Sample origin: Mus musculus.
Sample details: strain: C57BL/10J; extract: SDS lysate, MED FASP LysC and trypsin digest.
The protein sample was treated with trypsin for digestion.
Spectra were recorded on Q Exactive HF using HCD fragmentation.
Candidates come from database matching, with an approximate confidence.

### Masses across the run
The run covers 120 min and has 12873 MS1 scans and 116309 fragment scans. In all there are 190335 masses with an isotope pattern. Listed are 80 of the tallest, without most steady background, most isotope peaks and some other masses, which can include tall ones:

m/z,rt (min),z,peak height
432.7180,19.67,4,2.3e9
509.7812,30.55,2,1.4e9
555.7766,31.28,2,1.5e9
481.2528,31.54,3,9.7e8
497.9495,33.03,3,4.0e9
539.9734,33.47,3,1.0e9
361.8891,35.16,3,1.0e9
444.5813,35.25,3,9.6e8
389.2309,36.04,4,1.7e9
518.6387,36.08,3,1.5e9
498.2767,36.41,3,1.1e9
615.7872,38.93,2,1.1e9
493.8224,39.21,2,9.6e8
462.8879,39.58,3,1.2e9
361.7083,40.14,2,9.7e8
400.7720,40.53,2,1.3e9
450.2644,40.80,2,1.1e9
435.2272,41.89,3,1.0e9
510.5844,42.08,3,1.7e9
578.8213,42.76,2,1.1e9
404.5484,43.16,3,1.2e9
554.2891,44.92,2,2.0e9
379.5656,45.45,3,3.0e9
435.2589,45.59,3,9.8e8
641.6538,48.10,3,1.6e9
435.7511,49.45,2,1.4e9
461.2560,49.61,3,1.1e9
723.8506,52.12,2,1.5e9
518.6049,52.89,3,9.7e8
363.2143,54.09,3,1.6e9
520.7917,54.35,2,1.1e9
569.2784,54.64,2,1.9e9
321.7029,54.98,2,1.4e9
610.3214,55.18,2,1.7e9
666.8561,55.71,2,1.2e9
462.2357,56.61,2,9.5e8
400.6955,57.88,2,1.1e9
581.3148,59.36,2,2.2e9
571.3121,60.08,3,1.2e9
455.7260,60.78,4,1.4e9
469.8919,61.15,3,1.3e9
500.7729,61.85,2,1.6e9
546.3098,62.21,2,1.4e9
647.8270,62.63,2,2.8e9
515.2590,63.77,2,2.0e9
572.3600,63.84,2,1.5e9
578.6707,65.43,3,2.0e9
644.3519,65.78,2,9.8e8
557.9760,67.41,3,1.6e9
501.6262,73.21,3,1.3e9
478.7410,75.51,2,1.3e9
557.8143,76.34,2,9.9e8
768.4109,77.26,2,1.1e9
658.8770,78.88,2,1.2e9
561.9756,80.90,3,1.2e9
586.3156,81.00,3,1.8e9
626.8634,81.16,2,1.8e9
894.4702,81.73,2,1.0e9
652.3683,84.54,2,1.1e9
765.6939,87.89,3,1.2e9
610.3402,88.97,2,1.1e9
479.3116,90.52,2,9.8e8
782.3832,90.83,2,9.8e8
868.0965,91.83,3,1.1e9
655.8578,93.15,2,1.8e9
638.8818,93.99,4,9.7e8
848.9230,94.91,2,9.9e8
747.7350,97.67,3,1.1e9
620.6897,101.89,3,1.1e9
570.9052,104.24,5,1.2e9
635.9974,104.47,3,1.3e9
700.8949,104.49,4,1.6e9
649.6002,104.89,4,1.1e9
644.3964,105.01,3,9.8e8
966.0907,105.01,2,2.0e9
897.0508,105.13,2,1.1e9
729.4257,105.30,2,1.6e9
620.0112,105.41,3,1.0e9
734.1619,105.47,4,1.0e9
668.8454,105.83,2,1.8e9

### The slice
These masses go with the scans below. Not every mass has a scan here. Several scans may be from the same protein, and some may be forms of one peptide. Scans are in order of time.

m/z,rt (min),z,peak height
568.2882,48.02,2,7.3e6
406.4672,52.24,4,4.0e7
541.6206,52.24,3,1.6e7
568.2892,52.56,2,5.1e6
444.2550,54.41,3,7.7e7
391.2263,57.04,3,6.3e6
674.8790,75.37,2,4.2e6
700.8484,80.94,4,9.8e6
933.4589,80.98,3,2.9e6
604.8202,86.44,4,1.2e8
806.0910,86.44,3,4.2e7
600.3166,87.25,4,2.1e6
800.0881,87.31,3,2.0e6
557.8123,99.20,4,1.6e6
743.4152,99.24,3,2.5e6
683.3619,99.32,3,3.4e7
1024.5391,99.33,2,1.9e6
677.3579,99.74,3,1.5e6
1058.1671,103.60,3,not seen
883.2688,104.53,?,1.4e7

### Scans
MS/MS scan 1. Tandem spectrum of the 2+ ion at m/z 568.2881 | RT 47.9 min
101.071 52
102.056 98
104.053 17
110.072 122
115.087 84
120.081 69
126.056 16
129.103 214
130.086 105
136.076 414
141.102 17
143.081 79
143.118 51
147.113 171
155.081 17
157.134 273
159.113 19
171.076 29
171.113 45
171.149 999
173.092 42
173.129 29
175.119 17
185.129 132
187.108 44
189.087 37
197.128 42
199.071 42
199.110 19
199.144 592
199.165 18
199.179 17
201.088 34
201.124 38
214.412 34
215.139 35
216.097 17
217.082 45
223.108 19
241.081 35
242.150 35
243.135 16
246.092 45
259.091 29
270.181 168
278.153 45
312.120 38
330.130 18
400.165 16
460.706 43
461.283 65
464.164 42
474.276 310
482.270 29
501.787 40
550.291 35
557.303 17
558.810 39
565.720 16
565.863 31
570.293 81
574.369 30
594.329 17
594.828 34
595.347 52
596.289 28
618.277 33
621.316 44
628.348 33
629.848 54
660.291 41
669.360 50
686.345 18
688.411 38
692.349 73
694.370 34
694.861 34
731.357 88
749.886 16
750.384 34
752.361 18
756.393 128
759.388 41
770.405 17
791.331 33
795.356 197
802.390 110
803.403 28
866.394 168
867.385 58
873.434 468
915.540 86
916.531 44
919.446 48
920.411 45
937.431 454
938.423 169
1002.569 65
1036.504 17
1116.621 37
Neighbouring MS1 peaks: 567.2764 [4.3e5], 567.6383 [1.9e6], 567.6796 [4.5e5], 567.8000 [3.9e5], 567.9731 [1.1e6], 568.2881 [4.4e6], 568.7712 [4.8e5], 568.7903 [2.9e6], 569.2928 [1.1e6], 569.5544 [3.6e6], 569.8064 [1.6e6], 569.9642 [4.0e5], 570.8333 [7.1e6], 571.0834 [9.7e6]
Interpreted peaks: 147.113: y1, 278.153: y2, 474.276: y4, 621.316: y5, 692.349: y6, 795.356: y7, 866.394: y8, 937.431: y9, 1036.504: y10, 199.144: b2, 270.181: b3, 129.103: y1-H2O, 130.086: y1-NH3, 628.348: y6-CH4SO, 731.357: y7-CH4SO, 873.434: y9-CH4SO, 920.411: y9-NH3, 460.706: y9-NH3^2+, 171.149: a2, 115.087: internal AA-CO, 143.081: internal AA, 143.118: internal VA-CO, 171.113: internal VA, 197.128: internal PV, 242.150: internal VAA, 246.092: internal AAC, 104.053: immonium M
Candidates, best first: {"VVAACAM(ox)PVMK": 0.99}
Protein: NADH-ubiquinone oxidoreductase 75 kDa subunit, mitochondrial (Ndufs1, Q91VD9)

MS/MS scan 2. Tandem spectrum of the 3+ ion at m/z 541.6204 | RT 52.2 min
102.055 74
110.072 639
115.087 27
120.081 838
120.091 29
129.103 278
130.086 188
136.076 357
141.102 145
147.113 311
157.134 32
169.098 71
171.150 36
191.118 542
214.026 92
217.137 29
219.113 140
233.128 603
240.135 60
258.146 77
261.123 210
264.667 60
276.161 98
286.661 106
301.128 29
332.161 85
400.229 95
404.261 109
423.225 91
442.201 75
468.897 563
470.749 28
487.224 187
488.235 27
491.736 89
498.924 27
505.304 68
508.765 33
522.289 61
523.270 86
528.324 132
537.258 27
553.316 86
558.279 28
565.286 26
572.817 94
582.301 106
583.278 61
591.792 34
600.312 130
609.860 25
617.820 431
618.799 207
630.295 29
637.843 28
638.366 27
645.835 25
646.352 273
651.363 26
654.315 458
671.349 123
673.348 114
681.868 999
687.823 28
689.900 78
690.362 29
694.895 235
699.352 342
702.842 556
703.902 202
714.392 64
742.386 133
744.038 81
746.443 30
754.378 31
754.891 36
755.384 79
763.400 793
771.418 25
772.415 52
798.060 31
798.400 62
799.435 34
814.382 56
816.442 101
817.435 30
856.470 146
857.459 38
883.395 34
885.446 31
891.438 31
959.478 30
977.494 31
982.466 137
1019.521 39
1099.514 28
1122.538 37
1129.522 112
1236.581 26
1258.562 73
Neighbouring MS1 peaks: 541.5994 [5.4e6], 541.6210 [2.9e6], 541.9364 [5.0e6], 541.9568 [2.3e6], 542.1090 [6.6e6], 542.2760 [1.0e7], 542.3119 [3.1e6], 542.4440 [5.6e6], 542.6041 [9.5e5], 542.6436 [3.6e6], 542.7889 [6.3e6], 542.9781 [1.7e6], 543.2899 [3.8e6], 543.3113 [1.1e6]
Interpreted peaks: 147.113: y1, 404.261: y3, 816.442: y6, 522.289: y8^2+, 572.817: y9^2+, 646.352: y10^2+, 681.868: y11^2+, 763.400: y12^2+, 261.123: b2, 332.161: b3, 129.103: y1-H2O, 130.086: y1-NH3, 637.843: y10-NH3^2+, 673.348: y11-NH3^2+, 754.891: y12-NH3^2+, 537.258: b9-NH3^2+, 233.128: a2, 102.055: immonium E, 120.081: immonium F, 136.076: immonium Y
Candidates, best first: {"PYAFTARPWETRK": 0.99}
Protein: NADH-ubiquinone oxidoreductase 75 kDa subunit, mitochondrial (Ndufs1, Q91VD9)

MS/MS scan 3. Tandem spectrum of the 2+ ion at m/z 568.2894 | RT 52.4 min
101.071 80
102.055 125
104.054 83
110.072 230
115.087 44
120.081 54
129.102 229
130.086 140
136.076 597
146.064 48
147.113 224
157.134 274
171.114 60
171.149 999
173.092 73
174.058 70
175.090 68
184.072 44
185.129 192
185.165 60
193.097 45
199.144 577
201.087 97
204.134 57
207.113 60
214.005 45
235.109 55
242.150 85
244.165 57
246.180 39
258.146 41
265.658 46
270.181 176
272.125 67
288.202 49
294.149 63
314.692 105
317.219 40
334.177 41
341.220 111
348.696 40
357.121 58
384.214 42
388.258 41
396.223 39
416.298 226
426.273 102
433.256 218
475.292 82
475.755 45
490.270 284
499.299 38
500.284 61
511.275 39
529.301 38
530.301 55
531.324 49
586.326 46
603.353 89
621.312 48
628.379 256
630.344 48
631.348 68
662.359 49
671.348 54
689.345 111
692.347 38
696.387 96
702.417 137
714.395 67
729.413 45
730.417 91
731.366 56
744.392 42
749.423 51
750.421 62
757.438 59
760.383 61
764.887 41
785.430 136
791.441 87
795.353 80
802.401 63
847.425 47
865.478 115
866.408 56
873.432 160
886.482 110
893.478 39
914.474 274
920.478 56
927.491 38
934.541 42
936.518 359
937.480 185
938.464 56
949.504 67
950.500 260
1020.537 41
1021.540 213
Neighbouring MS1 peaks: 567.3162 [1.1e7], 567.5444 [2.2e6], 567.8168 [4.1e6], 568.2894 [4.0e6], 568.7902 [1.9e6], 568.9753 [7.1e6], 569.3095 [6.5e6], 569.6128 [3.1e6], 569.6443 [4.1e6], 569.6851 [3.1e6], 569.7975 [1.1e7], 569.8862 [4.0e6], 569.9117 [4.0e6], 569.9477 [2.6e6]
Same precursor as scan 1, but 4 min later. A modification may sit on another residue here, which would move the fragments between the two sites. Recurring here: scan 1's b2, b3, y1, y5, y6 and y7.
Interpreted peaks: 147.113: y1, 294.149: y2, 490.270: y4, 621.312: y5, 692.347: y6, 795.353: y7, 199.144: b2, 270.181: b3, 341.220: b4, 129.102: y1-H2O, 130.086: y1-NH3, 426.273: y4-CH4SO, 802.401: y8-CH4SO, 873.432: y9-CH4SO, 171.149: a2, 242.150: internal VAA, 104.054: immonium M
Candidates, best first: {"VVAACAMPVM(ox)K": 0.99}
Protein: NADH-ubiquinone oxidoreductase 75 kDa subunit, mitochondrial (Ndufs1, Q91VD9)
Probable co-eluting peptide: RLYPPSAEYPDLRK (3+), giving 416.298: y3, 433.256: b3, 531.324: y4, 628.379: y5, 714.395: b6, 785.430: b7, 791.441: y6, 914.474: b8

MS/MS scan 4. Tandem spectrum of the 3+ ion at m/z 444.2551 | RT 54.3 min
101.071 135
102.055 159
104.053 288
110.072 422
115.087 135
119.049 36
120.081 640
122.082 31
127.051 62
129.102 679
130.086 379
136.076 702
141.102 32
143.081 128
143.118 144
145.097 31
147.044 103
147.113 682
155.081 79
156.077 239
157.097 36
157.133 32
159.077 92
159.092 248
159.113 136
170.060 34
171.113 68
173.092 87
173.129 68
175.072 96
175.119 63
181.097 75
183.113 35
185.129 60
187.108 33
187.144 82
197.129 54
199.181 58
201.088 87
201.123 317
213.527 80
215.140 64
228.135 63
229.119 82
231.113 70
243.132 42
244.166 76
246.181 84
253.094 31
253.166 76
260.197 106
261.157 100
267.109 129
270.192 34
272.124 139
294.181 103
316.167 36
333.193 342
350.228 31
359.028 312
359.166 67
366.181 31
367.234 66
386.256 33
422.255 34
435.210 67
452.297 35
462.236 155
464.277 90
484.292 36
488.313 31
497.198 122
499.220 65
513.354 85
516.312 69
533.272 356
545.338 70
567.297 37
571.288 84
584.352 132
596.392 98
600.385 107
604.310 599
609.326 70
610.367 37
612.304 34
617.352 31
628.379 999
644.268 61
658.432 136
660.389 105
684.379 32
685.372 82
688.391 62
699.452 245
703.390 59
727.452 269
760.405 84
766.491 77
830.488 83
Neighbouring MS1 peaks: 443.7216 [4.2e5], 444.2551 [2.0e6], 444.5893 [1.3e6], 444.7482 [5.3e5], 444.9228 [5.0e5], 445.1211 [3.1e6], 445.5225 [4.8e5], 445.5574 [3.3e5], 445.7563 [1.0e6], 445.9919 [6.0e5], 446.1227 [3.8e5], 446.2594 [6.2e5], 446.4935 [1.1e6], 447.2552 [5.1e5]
Interpreted peaks: 147.113: y1, 333.193: y2, 462.236: y3, 533.272: y4, 604.310: y5, 760.405: y7, 270.192: b2, 628.379: b6, 727.452: b7, 129.102: y1-H2O, 130.086: y1-NH3, 316.167: y2-NH3, 685.372: y6-H2O, 253.166: b2-NH3, 452.297: b4-H2O, 610.367: b6-H2O, 600.385: a6, 699.452: a7, 228.135: internal GVA, 272.124: internal AAE, 102.055: immonium E, 159.092: immonium W
Candidates, best first: {"IRVTTGVAAEWK": 0.99}
Protein: NADH-ubiquinone oxidoreductase 75 kDa subunit, mitochondrial (Ndufs1, Q91VD9)

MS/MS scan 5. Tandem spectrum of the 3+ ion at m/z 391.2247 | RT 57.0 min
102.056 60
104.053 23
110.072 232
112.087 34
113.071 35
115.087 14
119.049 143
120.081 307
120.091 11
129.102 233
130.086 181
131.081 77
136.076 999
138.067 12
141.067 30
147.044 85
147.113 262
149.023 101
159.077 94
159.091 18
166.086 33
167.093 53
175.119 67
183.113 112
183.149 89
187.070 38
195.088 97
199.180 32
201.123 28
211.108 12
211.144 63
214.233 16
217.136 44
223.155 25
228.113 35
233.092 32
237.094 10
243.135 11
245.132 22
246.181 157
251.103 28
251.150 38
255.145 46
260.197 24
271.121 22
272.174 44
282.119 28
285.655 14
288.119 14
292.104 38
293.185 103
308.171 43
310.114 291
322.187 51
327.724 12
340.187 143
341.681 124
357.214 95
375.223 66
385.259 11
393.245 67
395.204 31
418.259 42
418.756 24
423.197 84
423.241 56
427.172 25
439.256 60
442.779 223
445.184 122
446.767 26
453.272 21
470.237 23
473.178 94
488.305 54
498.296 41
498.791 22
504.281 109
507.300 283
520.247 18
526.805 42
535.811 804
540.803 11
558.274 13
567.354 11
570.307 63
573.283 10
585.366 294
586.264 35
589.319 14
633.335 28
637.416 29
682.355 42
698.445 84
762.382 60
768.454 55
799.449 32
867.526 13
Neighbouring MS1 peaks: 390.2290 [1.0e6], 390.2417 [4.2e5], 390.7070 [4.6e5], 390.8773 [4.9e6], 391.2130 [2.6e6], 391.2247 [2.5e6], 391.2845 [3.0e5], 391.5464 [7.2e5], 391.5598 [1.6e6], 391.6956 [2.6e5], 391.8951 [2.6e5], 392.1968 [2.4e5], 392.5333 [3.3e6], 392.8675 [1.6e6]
Interpreted peaks: 175.119: y1, 272.174: y2, 385.259: y3, 327.724: y5^2+, 393.245: y6^2+, 442.779: y7^2+, 507.300: y8^2+, 535.811: y9^2+, 159.077: b2, 288.119: b3, 255.145: y2-NH3, 637.416: y5-NH3, 768.454: y6-NH3, 867.526: y7-NH3, 498.296: y8-H2O^2+, 498.791: y8-NH3^2+, 526.805: y9-H2O^2+, 141.067: b2-H2O, 131.081: a2, 102.056: immonium E, 104.053: immonium M, 112.087: immonium R-NH3
Candidates, best first: {"TGEVMRILPR": 0.99}
Protein: NADH-ubiquinone oxidoreductase 75 kDa subunit, mitochondrial (Ndufs1, Q91VD9)
Probable co-eluting peptide: YDGHLPIEVK (3+), giving 147.113: y1, 246.181: y2, 375.223: y3, 473.178: b4, 488.305: y4, 585.366: y5, 586.264: b5, 698.445: y6

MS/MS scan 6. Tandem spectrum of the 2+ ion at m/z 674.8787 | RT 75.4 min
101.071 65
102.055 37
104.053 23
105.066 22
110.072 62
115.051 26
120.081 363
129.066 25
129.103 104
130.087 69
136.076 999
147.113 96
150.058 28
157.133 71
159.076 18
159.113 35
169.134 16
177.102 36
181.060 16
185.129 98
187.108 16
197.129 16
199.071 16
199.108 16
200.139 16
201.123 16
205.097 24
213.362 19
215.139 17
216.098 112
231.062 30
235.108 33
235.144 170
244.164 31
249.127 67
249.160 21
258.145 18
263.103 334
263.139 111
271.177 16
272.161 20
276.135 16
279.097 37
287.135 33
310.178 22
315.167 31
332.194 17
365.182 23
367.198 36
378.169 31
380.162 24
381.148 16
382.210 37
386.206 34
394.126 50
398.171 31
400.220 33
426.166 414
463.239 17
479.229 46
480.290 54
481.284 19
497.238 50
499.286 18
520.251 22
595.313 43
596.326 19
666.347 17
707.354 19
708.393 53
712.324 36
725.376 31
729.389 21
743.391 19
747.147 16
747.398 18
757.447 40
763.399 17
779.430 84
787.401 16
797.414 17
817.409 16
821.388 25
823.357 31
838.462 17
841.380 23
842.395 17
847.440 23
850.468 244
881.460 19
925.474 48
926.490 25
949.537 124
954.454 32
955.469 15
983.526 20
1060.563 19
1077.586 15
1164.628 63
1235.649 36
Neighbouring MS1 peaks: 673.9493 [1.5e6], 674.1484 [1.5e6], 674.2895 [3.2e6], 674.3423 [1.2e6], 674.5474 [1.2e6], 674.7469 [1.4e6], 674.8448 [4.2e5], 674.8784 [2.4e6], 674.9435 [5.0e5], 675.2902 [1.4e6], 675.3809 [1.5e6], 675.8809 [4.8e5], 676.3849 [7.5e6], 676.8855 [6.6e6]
Interpreted peaks: 147.113: y1, 310.178: y2, 367.198: y3, 595.313: y5, 708.393: y6, 779.430: y7, 850.468: y8, 949.537: y9, 1077.586: y10, 1164.628: y11, 185.129: b2, 272.161: b3, 400.220: b4, 499.286: b5, 129.103: y1-H2O, 130.087: y1-NH3, 1060.563: y10-NH3, 382.210: b4-H2O, 157.133: a2, 244.164: a3, 287.135: internal ASQ, 315.167: internal SQV, 386.206: internal ASQV, 101.071: immonium Q, 136.076: immonium Y
Candidates, best first: {"IASQVAALDLGYK": 0.99}
Protein: NADH-ubiquinone oxidoreductase 75 kDa subunit, mitochondrial (Ndufs1, Q91VD9)

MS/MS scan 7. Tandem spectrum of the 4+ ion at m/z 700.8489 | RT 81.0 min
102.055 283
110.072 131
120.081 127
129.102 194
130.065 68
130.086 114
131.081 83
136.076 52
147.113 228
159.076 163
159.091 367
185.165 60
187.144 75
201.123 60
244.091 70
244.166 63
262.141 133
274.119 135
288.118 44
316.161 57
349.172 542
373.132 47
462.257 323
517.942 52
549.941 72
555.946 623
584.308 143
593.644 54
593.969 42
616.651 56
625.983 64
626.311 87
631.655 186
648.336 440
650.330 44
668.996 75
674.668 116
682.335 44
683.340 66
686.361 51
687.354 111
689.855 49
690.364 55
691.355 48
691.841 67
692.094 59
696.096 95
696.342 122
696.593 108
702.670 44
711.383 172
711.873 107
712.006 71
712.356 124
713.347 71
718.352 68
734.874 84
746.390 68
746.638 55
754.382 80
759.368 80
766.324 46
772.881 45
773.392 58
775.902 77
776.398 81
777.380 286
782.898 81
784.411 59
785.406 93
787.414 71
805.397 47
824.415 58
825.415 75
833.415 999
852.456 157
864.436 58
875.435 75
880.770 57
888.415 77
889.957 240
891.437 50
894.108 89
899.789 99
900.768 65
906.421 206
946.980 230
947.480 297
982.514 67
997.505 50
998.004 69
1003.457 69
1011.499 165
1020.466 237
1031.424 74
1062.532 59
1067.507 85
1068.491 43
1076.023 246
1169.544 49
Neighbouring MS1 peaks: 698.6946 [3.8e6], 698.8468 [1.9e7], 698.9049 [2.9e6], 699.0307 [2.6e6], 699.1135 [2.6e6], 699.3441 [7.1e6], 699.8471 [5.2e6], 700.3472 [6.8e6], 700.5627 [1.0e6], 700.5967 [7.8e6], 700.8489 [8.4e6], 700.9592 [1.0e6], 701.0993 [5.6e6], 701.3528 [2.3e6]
Interpreted peaks: 147.113: y1, 262.141: y2, 349.172: y3, 462.257: y4, 648.336: y5, 777.380: y6, 906.421: y7, 1020.466: y8, 880.770: y21^3+, 159.076: b2, 288.118: b3, 787.414: b7, 711.383: b12^2+, 775.902: b13^2+, 833.415: b14^2+, 555.946: b14^3+, 889.957: b15^2+, 593.644: b15^3+, 946.980: b16^2+, 631.655: b16^3+, 1011.499: b17^2+, 674.668: b17^3+, 1076.023: b18^2+, 129.102: y1-H2O, 130.086: y1-NH3, 316.161: y5-NH3^2+, 759.368: y6-H2O, 888.415: y7-H2O, 824.415: b14-H2O^2+, 1067.507: b18-NH3^2+, 131.081: a2, 696.096: precursor-NH3^4+, 201.123: internal IS, 244.091: internal NE, 102.055: immonium E, 110.072: immonium H, 159.091: immonium W, 696.342: precursor-NH3^4+ 13C, 696.593: precursor-NH3^4+ 13C2, 776.398: b13^2+ 13C, 947.480: b16^2+ 13C
Candidates, best first: {"TGEVMRILPRMHEDINEEWISDK with an M+2 precursor": 0.99}
Protein: NADH-ubiquinone oxidoreductase 75 kDa subunit, mitochondrial (Ndufs1, Q91VD9)

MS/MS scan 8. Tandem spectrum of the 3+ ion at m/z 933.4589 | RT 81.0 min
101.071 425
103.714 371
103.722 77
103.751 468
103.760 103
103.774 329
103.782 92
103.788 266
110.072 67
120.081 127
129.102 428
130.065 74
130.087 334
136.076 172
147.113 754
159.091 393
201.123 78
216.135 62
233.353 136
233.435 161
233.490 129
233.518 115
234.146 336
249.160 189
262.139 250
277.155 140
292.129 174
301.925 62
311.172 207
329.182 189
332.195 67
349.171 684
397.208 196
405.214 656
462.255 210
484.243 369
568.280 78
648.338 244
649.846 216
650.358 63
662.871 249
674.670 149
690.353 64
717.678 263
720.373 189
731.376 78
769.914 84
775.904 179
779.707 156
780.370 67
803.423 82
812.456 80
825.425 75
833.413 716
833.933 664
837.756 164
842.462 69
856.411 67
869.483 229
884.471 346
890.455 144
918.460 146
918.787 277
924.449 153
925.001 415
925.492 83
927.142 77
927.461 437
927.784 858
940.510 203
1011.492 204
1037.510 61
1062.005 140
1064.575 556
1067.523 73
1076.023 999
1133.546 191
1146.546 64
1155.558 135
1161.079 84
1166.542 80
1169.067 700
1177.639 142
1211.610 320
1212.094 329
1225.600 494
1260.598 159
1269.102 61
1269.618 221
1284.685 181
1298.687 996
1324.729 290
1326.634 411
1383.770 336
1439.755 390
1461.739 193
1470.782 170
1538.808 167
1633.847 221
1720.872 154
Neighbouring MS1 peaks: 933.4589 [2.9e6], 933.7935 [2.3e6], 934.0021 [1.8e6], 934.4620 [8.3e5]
Interpreted peaks: 147.113: y1, 262.139: y2, 349.171: y3, 462.255: y4, 648.338: y5, 1133.546: y9, 837.756: y20^3+, 1284.685: b11, 775.904: b13^2+, 833.413: b14^2+, 1011.492: b17^2+, 1076.023: b18^2+, 1169.067: b19^2+, 1225.600: b20^2+, 1269.102: b21^2+, 1326.634: b22^2+, 129.102: y1-H2O, 130.087: y1-NH3, 1067.523: b18-NH3^2+, 1260.598: b21-NH3^2+, 927.461: precursor-H2O^3+, 927.784: precursor-NH3^3+, 110.072: immonium H, 159.091: immonium W
Candidates, best first: {"TGEVMRILPRMHEDINEEWISDK": 0.90}
Protein: NADH-ubiquinone oxidoreductase 75 kDa subunit, mitochondrial (Ndufs1, Q91VD9)
Probable co-eluting peptide: VTQVDFLPREVVSYSK (2+), giving 201.123: b2, 234.146: y2, 329.182: b3, 397.208: y3, 484.243: y4, 1064.575: y9, 1324.729: y11, 1383.770: b12, 1439.755: y12, 1633.847: b14

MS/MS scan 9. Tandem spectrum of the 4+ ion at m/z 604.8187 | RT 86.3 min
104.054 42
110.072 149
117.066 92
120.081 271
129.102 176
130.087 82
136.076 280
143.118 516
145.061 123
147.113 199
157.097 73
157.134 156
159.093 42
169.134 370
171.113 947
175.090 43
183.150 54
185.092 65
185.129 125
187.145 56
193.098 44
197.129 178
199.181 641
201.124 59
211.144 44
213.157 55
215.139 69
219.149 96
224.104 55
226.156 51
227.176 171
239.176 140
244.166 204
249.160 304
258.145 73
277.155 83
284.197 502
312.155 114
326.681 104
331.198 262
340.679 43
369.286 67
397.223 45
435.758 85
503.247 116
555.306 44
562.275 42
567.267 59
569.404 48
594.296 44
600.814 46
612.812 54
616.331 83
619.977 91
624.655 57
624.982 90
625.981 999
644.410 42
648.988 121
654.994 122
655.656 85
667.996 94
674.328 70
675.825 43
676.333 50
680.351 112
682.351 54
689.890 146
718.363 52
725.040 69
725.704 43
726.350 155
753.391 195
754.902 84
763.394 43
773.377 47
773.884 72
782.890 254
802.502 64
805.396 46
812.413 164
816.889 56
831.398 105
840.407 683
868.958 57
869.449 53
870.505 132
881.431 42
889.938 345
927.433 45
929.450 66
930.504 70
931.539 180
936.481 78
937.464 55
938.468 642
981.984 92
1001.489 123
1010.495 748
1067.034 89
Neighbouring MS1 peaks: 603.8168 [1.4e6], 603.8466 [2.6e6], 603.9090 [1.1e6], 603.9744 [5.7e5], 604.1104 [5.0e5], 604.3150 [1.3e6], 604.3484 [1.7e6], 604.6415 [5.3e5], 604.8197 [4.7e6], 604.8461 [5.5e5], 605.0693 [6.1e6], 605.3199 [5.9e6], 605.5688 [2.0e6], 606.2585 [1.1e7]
Interpreted peaks: 147.113: y1, 244.166: y2, 331.198: y3, 503.247: y5, 616.331: y6, 753.391: y7, 594.296: y10^2+, 675.825: y11^2+, 726.350: y12^2+, 782.890: y13^2+, 840.407: y14^2+, 889.938: y15^2+, 938.468: y16^2+, 625.981: y16^3+, 981.984: y17^2+, 654.994: y17^3+, 1010.495: y18^2+, 1067.034: y19^2+, 171.113: b2, 284.197: b3, 725.040: b20^3+, 129.102: y1-H2O, 130.087: y1-NH3, 226.156: y2-H2O, 157.097: y3-H2O^2+, 773.884: y13-H2O^2+, 831.398: y14-H2O^2+, 881.431: y15-NH3^2+, 1001.489: y18-H2O^2+, 143.118: a2, 117.066: internal GS-CO, 145.061: internal GS, 157.134: internal AL-CO, 169.134: internal PV-CO, 185.092: internal SP, 185.129: internal AL, 187.145: internal LT-CO, 197.129: internal PV, 199.181: internal LI-CO, 215.139: internal LT, 227.176: internal LI, 258.145: internal IGS, 312.155: internal PVD, 110.072: immonium H, 136.076: immonium Y
Candidates, best first: {"VALIGSPVDLTYRYDHLGDSPK": 0.99}
Protein: NADH-ubiquinone oxidoreductase 75 kDa subunit, mitochondrial (Ndufs1, Q91VD9)

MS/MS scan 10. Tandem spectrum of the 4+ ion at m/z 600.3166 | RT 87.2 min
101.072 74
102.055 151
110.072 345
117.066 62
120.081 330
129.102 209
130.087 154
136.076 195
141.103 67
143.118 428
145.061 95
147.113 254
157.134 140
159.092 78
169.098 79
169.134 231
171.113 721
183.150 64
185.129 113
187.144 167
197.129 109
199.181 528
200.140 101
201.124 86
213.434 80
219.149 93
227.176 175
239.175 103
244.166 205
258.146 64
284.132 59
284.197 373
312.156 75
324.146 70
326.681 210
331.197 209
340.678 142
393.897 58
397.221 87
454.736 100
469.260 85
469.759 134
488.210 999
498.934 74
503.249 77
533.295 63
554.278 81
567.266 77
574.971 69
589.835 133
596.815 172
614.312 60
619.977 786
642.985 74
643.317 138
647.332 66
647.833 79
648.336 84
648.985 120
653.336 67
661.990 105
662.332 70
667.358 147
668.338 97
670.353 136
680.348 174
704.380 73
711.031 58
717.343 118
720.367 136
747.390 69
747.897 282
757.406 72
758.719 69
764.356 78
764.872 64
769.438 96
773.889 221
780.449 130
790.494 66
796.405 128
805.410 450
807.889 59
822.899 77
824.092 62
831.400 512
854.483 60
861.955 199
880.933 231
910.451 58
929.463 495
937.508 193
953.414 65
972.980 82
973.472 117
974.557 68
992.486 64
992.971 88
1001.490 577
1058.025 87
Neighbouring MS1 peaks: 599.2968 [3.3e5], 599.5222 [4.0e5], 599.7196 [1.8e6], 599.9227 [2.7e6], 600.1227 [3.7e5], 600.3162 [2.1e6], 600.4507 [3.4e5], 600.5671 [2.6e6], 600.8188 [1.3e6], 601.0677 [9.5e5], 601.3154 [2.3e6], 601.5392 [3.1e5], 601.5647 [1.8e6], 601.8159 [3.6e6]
Interpreted peaks: 147.113: y1, 244.166: y2, 331.197: y3, 503.249: y5, 717.343: y12^2+, 773.889: y13^2+, 831.400: y14^2+, 880.933: y15^2+, 929.463: y16^2+, 619.977: y16^3+, 972.980: y17^2+, 648.985: y17^3+, 1001.490: y18^2+, 1058.025: y19^2+, 171.113: b2, 284.197: b3, 129.102: y1-H2O, 130.087: y1-NH3, 764.872: y13-H2O^2+, 992.486: y18-H2O^2+, 992.971: y18-NH3^2+, 143.118: a2, 258.146: internal IGS, 312.156: internal PVD, 110.072: immonium H, 136.076: immonium Y
Candidates, best first: {"VALIGSPVDLTYRYD(-h2o)HLGDSPK": 0.50, "VALIGSPVDLT(-h2o)YRYDHLGDSPK": 0.30, "VALIGSPVDLTYRYDHLGD(-h2o)SPK": 0.05}
These differ only in where the modification sits.
Protein: NADH-ubiquinone oxidoreductase 75 kDa subunit, mitochondrial (Ndufs1, Q91VD9)

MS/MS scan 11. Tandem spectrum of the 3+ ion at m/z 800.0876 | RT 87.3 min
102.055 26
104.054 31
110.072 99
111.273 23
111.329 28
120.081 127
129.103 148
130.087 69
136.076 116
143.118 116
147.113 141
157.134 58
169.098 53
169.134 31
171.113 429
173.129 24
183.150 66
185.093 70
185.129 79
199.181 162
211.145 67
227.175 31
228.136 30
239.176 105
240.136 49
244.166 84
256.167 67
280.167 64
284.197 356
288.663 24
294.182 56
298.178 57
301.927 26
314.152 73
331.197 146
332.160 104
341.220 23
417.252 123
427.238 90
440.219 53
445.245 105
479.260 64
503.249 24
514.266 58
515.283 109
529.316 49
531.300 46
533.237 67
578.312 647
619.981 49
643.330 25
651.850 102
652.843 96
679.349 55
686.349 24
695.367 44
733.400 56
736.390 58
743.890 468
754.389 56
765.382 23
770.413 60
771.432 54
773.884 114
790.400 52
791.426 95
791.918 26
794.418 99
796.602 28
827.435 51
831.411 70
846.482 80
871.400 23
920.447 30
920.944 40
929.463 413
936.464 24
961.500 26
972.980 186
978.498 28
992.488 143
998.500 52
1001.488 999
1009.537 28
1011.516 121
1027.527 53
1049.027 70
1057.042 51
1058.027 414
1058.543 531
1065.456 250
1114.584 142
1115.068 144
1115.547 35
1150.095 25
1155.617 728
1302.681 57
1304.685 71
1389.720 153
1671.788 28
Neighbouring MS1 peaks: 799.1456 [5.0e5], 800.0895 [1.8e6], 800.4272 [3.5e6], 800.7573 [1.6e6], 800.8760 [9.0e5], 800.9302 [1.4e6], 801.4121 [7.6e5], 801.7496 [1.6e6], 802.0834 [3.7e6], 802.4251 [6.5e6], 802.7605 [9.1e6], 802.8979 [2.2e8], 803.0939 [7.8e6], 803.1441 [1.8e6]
Interpreted peaks: 147.113: y1, 244.166: y2, 331.197: y3, 503.249: y5, 773.884: y13^2+, 831.411: y14^2+, 929.463: y16^2+, 972.980: y17^2+, 1001.488: y18^2+, 1058.027: y19^2+, 1114.584: y20^2+, 1150.095: y21^2+, 171.113: b2, 284.197: b3, 129.103: y1-H2O, 130.087: y1-NH3, 765.382: y13-NH3^2+, 920.447: y16-H2O^2+, 920.944: y16-NH3^2+, 992.488: y18-H2O^2+, 1049.027: y19-H2O^2+, 143.118: a2, 794.418: precursor-NH3^3+, 110.072: immonium H, 136.076: immonium Y
Candidates, best first: {"VALIGSPVDLTYRYD(-h2o)HLGDSPK": 0.45, "VALIGSPVDLT(-h2o)YRYDHLGDSPK": 0.30, "VALIGSPVDLTYRYDHLGD(-h2o)SPK": 0.05}
These differ only in where the modification sits.
Protein: NADH-ubiquinone oxidoreductase 75 kDa subunit, mitochondrial (Ndufs1, Q91VD9), if the peptide is right

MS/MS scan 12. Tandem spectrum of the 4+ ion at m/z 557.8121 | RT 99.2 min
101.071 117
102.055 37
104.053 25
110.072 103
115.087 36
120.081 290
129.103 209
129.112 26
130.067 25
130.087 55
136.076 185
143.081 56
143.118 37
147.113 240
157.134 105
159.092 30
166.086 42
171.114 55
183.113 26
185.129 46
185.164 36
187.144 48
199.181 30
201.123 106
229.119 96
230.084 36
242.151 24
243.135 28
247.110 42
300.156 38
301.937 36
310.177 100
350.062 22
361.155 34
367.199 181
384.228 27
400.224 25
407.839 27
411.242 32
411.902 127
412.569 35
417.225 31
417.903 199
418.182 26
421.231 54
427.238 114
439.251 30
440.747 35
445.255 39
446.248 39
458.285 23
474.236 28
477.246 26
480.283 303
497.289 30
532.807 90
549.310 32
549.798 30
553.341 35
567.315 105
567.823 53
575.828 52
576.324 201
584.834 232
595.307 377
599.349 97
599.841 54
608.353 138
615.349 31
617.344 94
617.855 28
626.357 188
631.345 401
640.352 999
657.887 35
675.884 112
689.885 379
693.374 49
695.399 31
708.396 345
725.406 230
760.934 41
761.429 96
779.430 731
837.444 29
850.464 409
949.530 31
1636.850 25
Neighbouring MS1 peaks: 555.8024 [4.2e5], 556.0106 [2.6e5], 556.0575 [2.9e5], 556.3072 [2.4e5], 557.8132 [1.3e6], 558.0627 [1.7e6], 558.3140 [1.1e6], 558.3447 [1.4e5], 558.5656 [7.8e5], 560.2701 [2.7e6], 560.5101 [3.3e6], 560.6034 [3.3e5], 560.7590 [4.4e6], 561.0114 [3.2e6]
Compared with scan 6, this peptide measures about 879.48 Da heavier. Shared peaks include that scan's y1, y2, y3, y5, y6, y7, y8 and y9.
Interpreted peaks: 147.113: y1, 310.177: y2, 367.199: y3, 480.283: y4, 595.307: y5, 708.396: y6, 779.430: y7, 850.464: y8, 949.530: y9, 247.110: b2, 361.155: b3, 474.236: b4, 440.747: b7^2+, 497.289: b8^2+, 532.807: b9^2+, 576.324: b10^2+, 640.352: b11^2+, 427.238: b11^3+, 689.885: b12^2+, 725.406: b13^2+, 760.934: b14^2+, 129.103: y1-H2O, 130.087: y1-NH3, 761.429: y7-H2O, 417.225: y8-NH3^2+, 183.113: b2-CH4SO, 567.315: b10-H2O^2+, 631.345: b11-H2O^2+, 446.248: a4, 115.087: internal AA-CO, 143.081: internal AA, 143.118: internal VA-CO, 157.134: internal IA-CO, 171.114: internal VA, 185.129: internal IA, 201.123: internal LD-CO, 229.119: internal LD, 242.151: internal VAA, 300.156: internal ALD, 101.071: immonium Q, 104.053: immonium M, 110.072: immonium H, 129.112: immonium R, 136.076: immonium Y
Candidates, best first: {"VM(ox)NILHRIASQVAALDLGYK": 0.99}
Protein: NADH-ubiquinone oxidoreductase 75 kDa subunit, mitochondrial (Ndufs1, Q91VD9)

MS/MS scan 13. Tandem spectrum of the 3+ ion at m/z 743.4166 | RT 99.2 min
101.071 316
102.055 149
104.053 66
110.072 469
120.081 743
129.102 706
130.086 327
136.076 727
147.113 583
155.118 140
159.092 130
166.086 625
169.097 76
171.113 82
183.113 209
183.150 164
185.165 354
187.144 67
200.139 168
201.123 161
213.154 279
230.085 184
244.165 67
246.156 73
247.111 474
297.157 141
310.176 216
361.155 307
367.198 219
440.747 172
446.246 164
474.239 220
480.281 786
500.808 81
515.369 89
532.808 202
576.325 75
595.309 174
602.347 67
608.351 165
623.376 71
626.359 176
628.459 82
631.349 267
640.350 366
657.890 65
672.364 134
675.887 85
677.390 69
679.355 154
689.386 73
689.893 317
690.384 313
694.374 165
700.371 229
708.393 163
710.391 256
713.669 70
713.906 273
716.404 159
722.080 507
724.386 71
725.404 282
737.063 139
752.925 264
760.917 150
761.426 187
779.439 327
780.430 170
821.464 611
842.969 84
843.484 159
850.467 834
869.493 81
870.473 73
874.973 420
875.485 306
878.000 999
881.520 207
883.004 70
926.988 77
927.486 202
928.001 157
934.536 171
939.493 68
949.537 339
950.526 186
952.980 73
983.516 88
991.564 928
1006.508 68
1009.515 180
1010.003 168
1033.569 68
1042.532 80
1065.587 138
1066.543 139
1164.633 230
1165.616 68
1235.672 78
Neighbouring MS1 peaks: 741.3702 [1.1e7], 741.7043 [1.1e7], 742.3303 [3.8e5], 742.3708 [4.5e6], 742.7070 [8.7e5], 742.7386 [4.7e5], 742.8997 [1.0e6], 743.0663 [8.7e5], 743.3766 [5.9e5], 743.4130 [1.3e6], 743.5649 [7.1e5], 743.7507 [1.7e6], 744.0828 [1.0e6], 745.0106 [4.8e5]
The same neutral mass as scan 12, in a different charge state and at about the same time. Shared peaks include scan 12's y2, y3, y4, y5, y6, y7, y8 and y9.
Interpreted peaks: 147.113: y1, 310.176: y2, 367.198: y3, 480.281: y4, 595.309: y5, 708.393: y6, 779.439: y7, 850.467: y8, 949.537: y9, 1164.633: y11, 1235.672: y12, 752.925: y14^2+, 821.464: y15^2+, 878.000: y16^2+, 934.536: y17^2+, 991.564: y18^2+, 710.391: y19^3+, 247.111: b2, 361.155: b3, 474.239: b4, 724.386: b6, 440.747: b7^2+, 532.808: b9^2+, 576.325: b10^2+, 640.350: b11^2+, 689.893: b12^2+, 725.404: b13^2+, 760.917: b14^2+, 874.973: b16^2+, 129.102: y1-H2O, 130.086: y1-NH3, 690.384: y6-H2O, 761.426: y7-H2O, 869.493: y16-NH3^2+, 183.113: b2-CH4SO, 297.157: b3-CH4SO, 631.349: b11-H2O^2+, 716.404: b13-H2O^2+, 446.246: a4, 722.080: precursor-CH4SO^3+, 171.113: internal VA, 101.071: immonium Q, 104.053: immonium M, 110.072: immonium H, 136.076: immonium Y
Candidates, best first: {"VM(ox)NILHRIASQVAALDLGYK": 0.99}
Protein: NADH-ubiquinone oxidoreductase 75 kDa subunit, mitochondrial (Ndufs1, Q91VD9)

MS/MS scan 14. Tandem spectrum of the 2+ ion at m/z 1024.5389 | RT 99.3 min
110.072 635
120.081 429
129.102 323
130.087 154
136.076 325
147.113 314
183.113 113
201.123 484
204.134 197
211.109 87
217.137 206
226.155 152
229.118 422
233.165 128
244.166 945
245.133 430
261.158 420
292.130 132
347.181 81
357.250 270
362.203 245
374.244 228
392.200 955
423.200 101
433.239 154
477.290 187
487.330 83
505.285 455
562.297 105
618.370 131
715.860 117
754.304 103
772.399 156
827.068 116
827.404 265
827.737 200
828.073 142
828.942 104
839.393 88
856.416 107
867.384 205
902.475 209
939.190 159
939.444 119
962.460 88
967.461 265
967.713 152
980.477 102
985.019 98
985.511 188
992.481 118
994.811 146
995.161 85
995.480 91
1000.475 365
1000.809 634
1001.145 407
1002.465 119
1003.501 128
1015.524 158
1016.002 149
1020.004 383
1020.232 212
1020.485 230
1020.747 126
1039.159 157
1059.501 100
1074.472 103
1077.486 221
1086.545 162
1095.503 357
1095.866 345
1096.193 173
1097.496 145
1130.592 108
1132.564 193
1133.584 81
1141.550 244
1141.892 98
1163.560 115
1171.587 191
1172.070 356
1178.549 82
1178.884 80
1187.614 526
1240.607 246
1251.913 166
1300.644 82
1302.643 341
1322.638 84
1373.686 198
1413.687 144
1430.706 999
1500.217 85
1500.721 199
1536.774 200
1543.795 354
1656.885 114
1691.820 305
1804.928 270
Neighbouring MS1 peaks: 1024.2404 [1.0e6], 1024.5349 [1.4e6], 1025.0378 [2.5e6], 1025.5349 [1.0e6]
Interpreted peaks: 147.113: y1, 244.166: y2, 357.250: y3, 1130.592: y10, 1187.614: y11, 1302.643: y12, 1373.686: y13, 1430.706: y14, 715.860: y14^2+, 1543.795: y15, 772.399: y15^2+, 1656.885: y16, 828.942: y16^2+, 902.475: y17^2+, 245.133: b2, 392.200: b3, 505.285: b4, 618.370: b5, 1691.820: b16, 1804.928: b17, 129.102: y1-H2O, 130.087: y1-NH3, 226.155: y2-H2O, 1413.687: y14-NH3, 217.137: a2, 477.290: a4, 1015.524: precursor-H2O^2+, 374.244: internal LFL, 487.330: internal LFLL, 120.081: immonium F
Candidates, best first: {"MLFLLGADGGCITRQDLPK": 0.99}
Protein: NADH-ubiquinone oxidoreductase 75 kDa subunit, mitochondrial (Ndufs1, Q91VD9)

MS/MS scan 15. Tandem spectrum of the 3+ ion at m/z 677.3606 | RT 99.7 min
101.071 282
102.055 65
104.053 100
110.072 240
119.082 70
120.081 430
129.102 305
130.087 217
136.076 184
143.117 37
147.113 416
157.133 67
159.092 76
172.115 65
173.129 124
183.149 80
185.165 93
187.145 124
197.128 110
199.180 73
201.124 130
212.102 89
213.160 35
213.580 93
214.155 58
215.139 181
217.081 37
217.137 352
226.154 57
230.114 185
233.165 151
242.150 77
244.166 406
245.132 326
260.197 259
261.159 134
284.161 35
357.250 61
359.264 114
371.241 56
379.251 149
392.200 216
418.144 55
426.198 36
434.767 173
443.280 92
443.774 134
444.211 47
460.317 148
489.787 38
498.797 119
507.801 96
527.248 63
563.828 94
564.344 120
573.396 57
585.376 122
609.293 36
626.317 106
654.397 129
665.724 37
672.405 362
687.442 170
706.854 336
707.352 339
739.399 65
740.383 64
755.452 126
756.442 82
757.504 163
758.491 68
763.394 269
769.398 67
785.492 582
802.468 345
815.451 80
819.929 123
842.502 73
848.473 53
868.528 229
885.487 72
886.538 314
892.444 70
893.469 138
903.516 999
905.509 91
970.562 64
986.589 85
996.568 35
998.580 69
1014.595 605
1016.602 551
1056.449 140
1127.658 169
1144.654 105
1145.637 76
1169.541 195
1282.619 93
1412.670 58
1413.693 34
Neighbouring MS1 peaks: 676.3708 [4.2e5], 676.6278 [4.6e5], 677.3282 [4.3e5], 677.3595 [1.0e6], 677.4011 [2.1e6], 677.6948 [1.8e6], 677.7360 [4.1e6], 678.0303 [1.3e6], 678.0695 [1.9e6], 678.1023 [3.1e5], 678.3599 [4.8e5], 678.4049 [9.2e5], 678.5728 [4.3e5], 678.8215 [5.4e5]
Relative to scan 14, the neutral mass is about 18.00 Da lighter. Recurring here: that scan's b2, b3, y1, y2 and y3. Shifted by that mass, divided by the ion's charge: that scan's y14^2+ to 706.854, y15^2+ to 763.394, y16^2+ to 819.929, y17^2+ to 893.469.
Interpreted peaks: 147.113: y1, 244.166: y2, 357.250: y3, 756.442: y6, 970.562: y8, 706.854: y14^2+, 763.394: y15^2+, 819.929: y16^2+, 893.469: y17^2+, 245.132: b2, 392.200: b3, 129.102: y1-H2O, 130.087: y1-NH3, 226.154: y2-H2O, 1413.693: b14-NH3, 707.352: b14-NH3^2+, 217.137: a2, 242.150: internal LGA, 371.241: internal ITR, 101.071: immonium Q, 104.053: immonium M, 120.081: immonium F
Candidates, best first: {"MLFLLGAD(-h2o)GGCITRQDLPK": 0.80}
Protein: NADH-ubiquinone oxidoreductase 75 kDa subunit, mitochondrial (Ndufs1, Q91VD9), if the peptide is right

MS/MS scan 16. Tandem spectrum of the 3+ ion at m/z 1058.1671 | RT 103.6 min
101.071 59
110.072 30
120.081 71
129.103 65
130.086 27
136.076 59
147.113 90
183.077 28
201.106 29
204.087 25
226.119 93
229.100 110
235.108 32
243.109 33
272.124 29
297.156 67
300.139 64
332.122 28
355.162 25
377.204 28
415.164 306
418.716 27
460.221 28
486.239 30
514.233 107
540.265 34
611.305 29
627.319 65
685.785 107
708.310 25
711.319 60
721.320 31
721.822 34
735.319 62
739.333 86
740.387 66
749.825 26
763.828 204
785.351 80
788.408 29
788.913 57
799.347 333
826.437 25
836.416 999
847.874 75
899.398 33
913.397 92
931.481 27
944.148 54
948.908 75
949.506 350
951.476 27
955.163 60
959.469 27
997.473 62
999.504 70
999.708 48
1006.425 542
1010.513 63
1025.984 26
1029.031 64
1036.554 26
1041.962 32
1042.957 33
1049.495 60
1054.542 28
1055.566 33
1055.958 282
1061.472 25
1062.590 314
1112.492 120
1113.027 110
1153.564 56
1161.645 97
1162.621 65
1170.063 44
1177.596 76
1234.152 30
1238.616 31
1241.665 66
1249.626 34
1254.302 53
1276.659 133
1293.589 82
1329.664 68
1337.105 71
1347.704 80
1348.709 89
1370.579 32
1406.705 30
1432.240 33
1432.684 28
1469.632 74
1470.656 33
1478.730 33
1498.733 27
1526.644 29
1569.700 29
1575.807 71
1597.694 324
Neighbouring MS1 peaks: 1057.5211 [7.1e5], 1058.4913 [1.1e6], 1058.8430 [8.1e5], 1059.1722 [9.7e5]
Interpreted peaks: 147.113: y1, 377.204: y3, 540.265: y4, 611.305: y5, 836.416: y8, 418.716: y8^2+, 949.506: y9, 1062.590: y10, 1161.645: y11, 1276.659: y12, 1347.704: y13, 1478.730: y14, 1575.807: y15, 788.408: y15^2+, 1370.579: b12, 685.785: b12^2+, 1469.632: b13, 735.319: b13^2+, 1526.644: b14, 763.828: b14^2+, 1597.694: b15, 799.347: b15^2+, 847.874: b16^2+, 913.397: b17^2+, 948.908: b18^2+, 1006.425: b19^2+, 1055.958: b20^2+, 1112.492: b21^2+, 129.103: y1-H2O, 130.086: y1-NH3, 931.481: y9-H2O, 1569.700: a15, 201.106: internal PM-CO, 226.119: internal GAP, 229.100: internal PM, 235.108: internal AY, 297.156: internal PGAA, 300.139: internal APM, 415.164: internal PMAD, 460.221: internal PGAAY, 514.233: internal PMADV, 627.319: internal PMADVI, 101.071: immonium Q, 110.072: immonium H, 120.081: immonium F, 136.076: immonium Y, 1348.709: y13 13C
Candidates, best first: {"DCFIVYQGH(ox)HGD(-h2o)VGAPMADVILPGAAYTEK": 0.20, "DCFIVYQGHH(ox)GD(-h2o)VGAPMADVILPGAAYTEK": 0.20}
These differ only in where the modification sits.
Protein: NADH-ubiquinone oxidoreductase 75 kDa subunit, mitochondrial (Ndufs1, Q91VD9), if the peptide is right

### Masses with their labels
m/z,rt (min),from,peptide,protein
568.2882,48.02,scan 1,VVAACAM(ox)PVMK,Ndufs1
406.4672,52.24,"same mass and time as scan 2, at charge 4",PYAFTARPWETRK,Ndufs1
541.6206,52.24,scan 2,PYAFTARPWETRK,Ndufs1
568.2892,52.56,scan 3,VVAACAMPVM(ox)K,Ndufs1
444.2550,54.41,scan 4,IRVTTGVAAEWK,Ndufs1
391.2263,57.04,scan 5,TGEVMRILPR,Ndufs1
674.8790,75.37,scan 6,IASQVAALDLGYK,Ndufs1
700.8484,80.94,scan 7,TGEVMRILPRMHEDINEEWISDK with an M+2 precursor,Ndufs1
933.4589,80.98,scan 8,TGEVMRILPRMHEDINEEWISDK,Ndufs1
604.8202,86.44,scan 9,VALIGSPVDLTYRYDHLGDSPK,Ndufs1
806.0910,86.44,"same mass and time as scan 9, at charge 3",VALIGSPVDLTYRYDHLGDSPK,Ndufs1
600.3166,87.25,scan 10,VALIGSPVDLTYRYD(-h2o)HLGDSPK (site uncertain),Ndufs1
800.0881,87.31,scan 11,VALIGSPVDLTYRYD(-h2o)HLGDSPK (only a guess),"Ndufs1, if the peptide is right"
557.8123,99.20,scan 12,VM(ox)NILHRIASQVAALDLGYK,Ndufs1
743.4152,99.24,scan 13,VM(ox)NILHRIASQVAALDLGYK,Ndufs1
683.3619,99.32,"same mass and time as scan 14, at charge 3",MLFLLGADGGCITRQDLPK,Ndufs1
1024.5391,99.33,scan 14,MLFLLGADGGCITRQDLPK,Ndufs1
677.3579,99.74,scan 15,MLFLLGAD(-h2o)GGCITRQDLPK (uncertain),"Ndufs1, if the peptide is right"
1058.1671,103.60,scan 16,DCFIVYQGH(ox)HGD(-h2o)VGAPMADVILPGAAYTEK (only a guess),"Ndufs1, if the peptide is right"
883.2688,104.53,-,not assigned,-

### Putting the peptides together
- Scans 1, 2, 3, 4, 5, 6, 7, 8, 9, 10, 12, 13 and 14: 9 peptides of NADH-ubiquinone oxidoreductase 75 kDa subunit, mitochondrial (Ndufs1, Q91VD9). These scans cover residues 88-98, 235-247, 267-289, 429-450, 500-531 and 544-562 of its 727 residues. Scans 11, 15 and 16 may belong here too.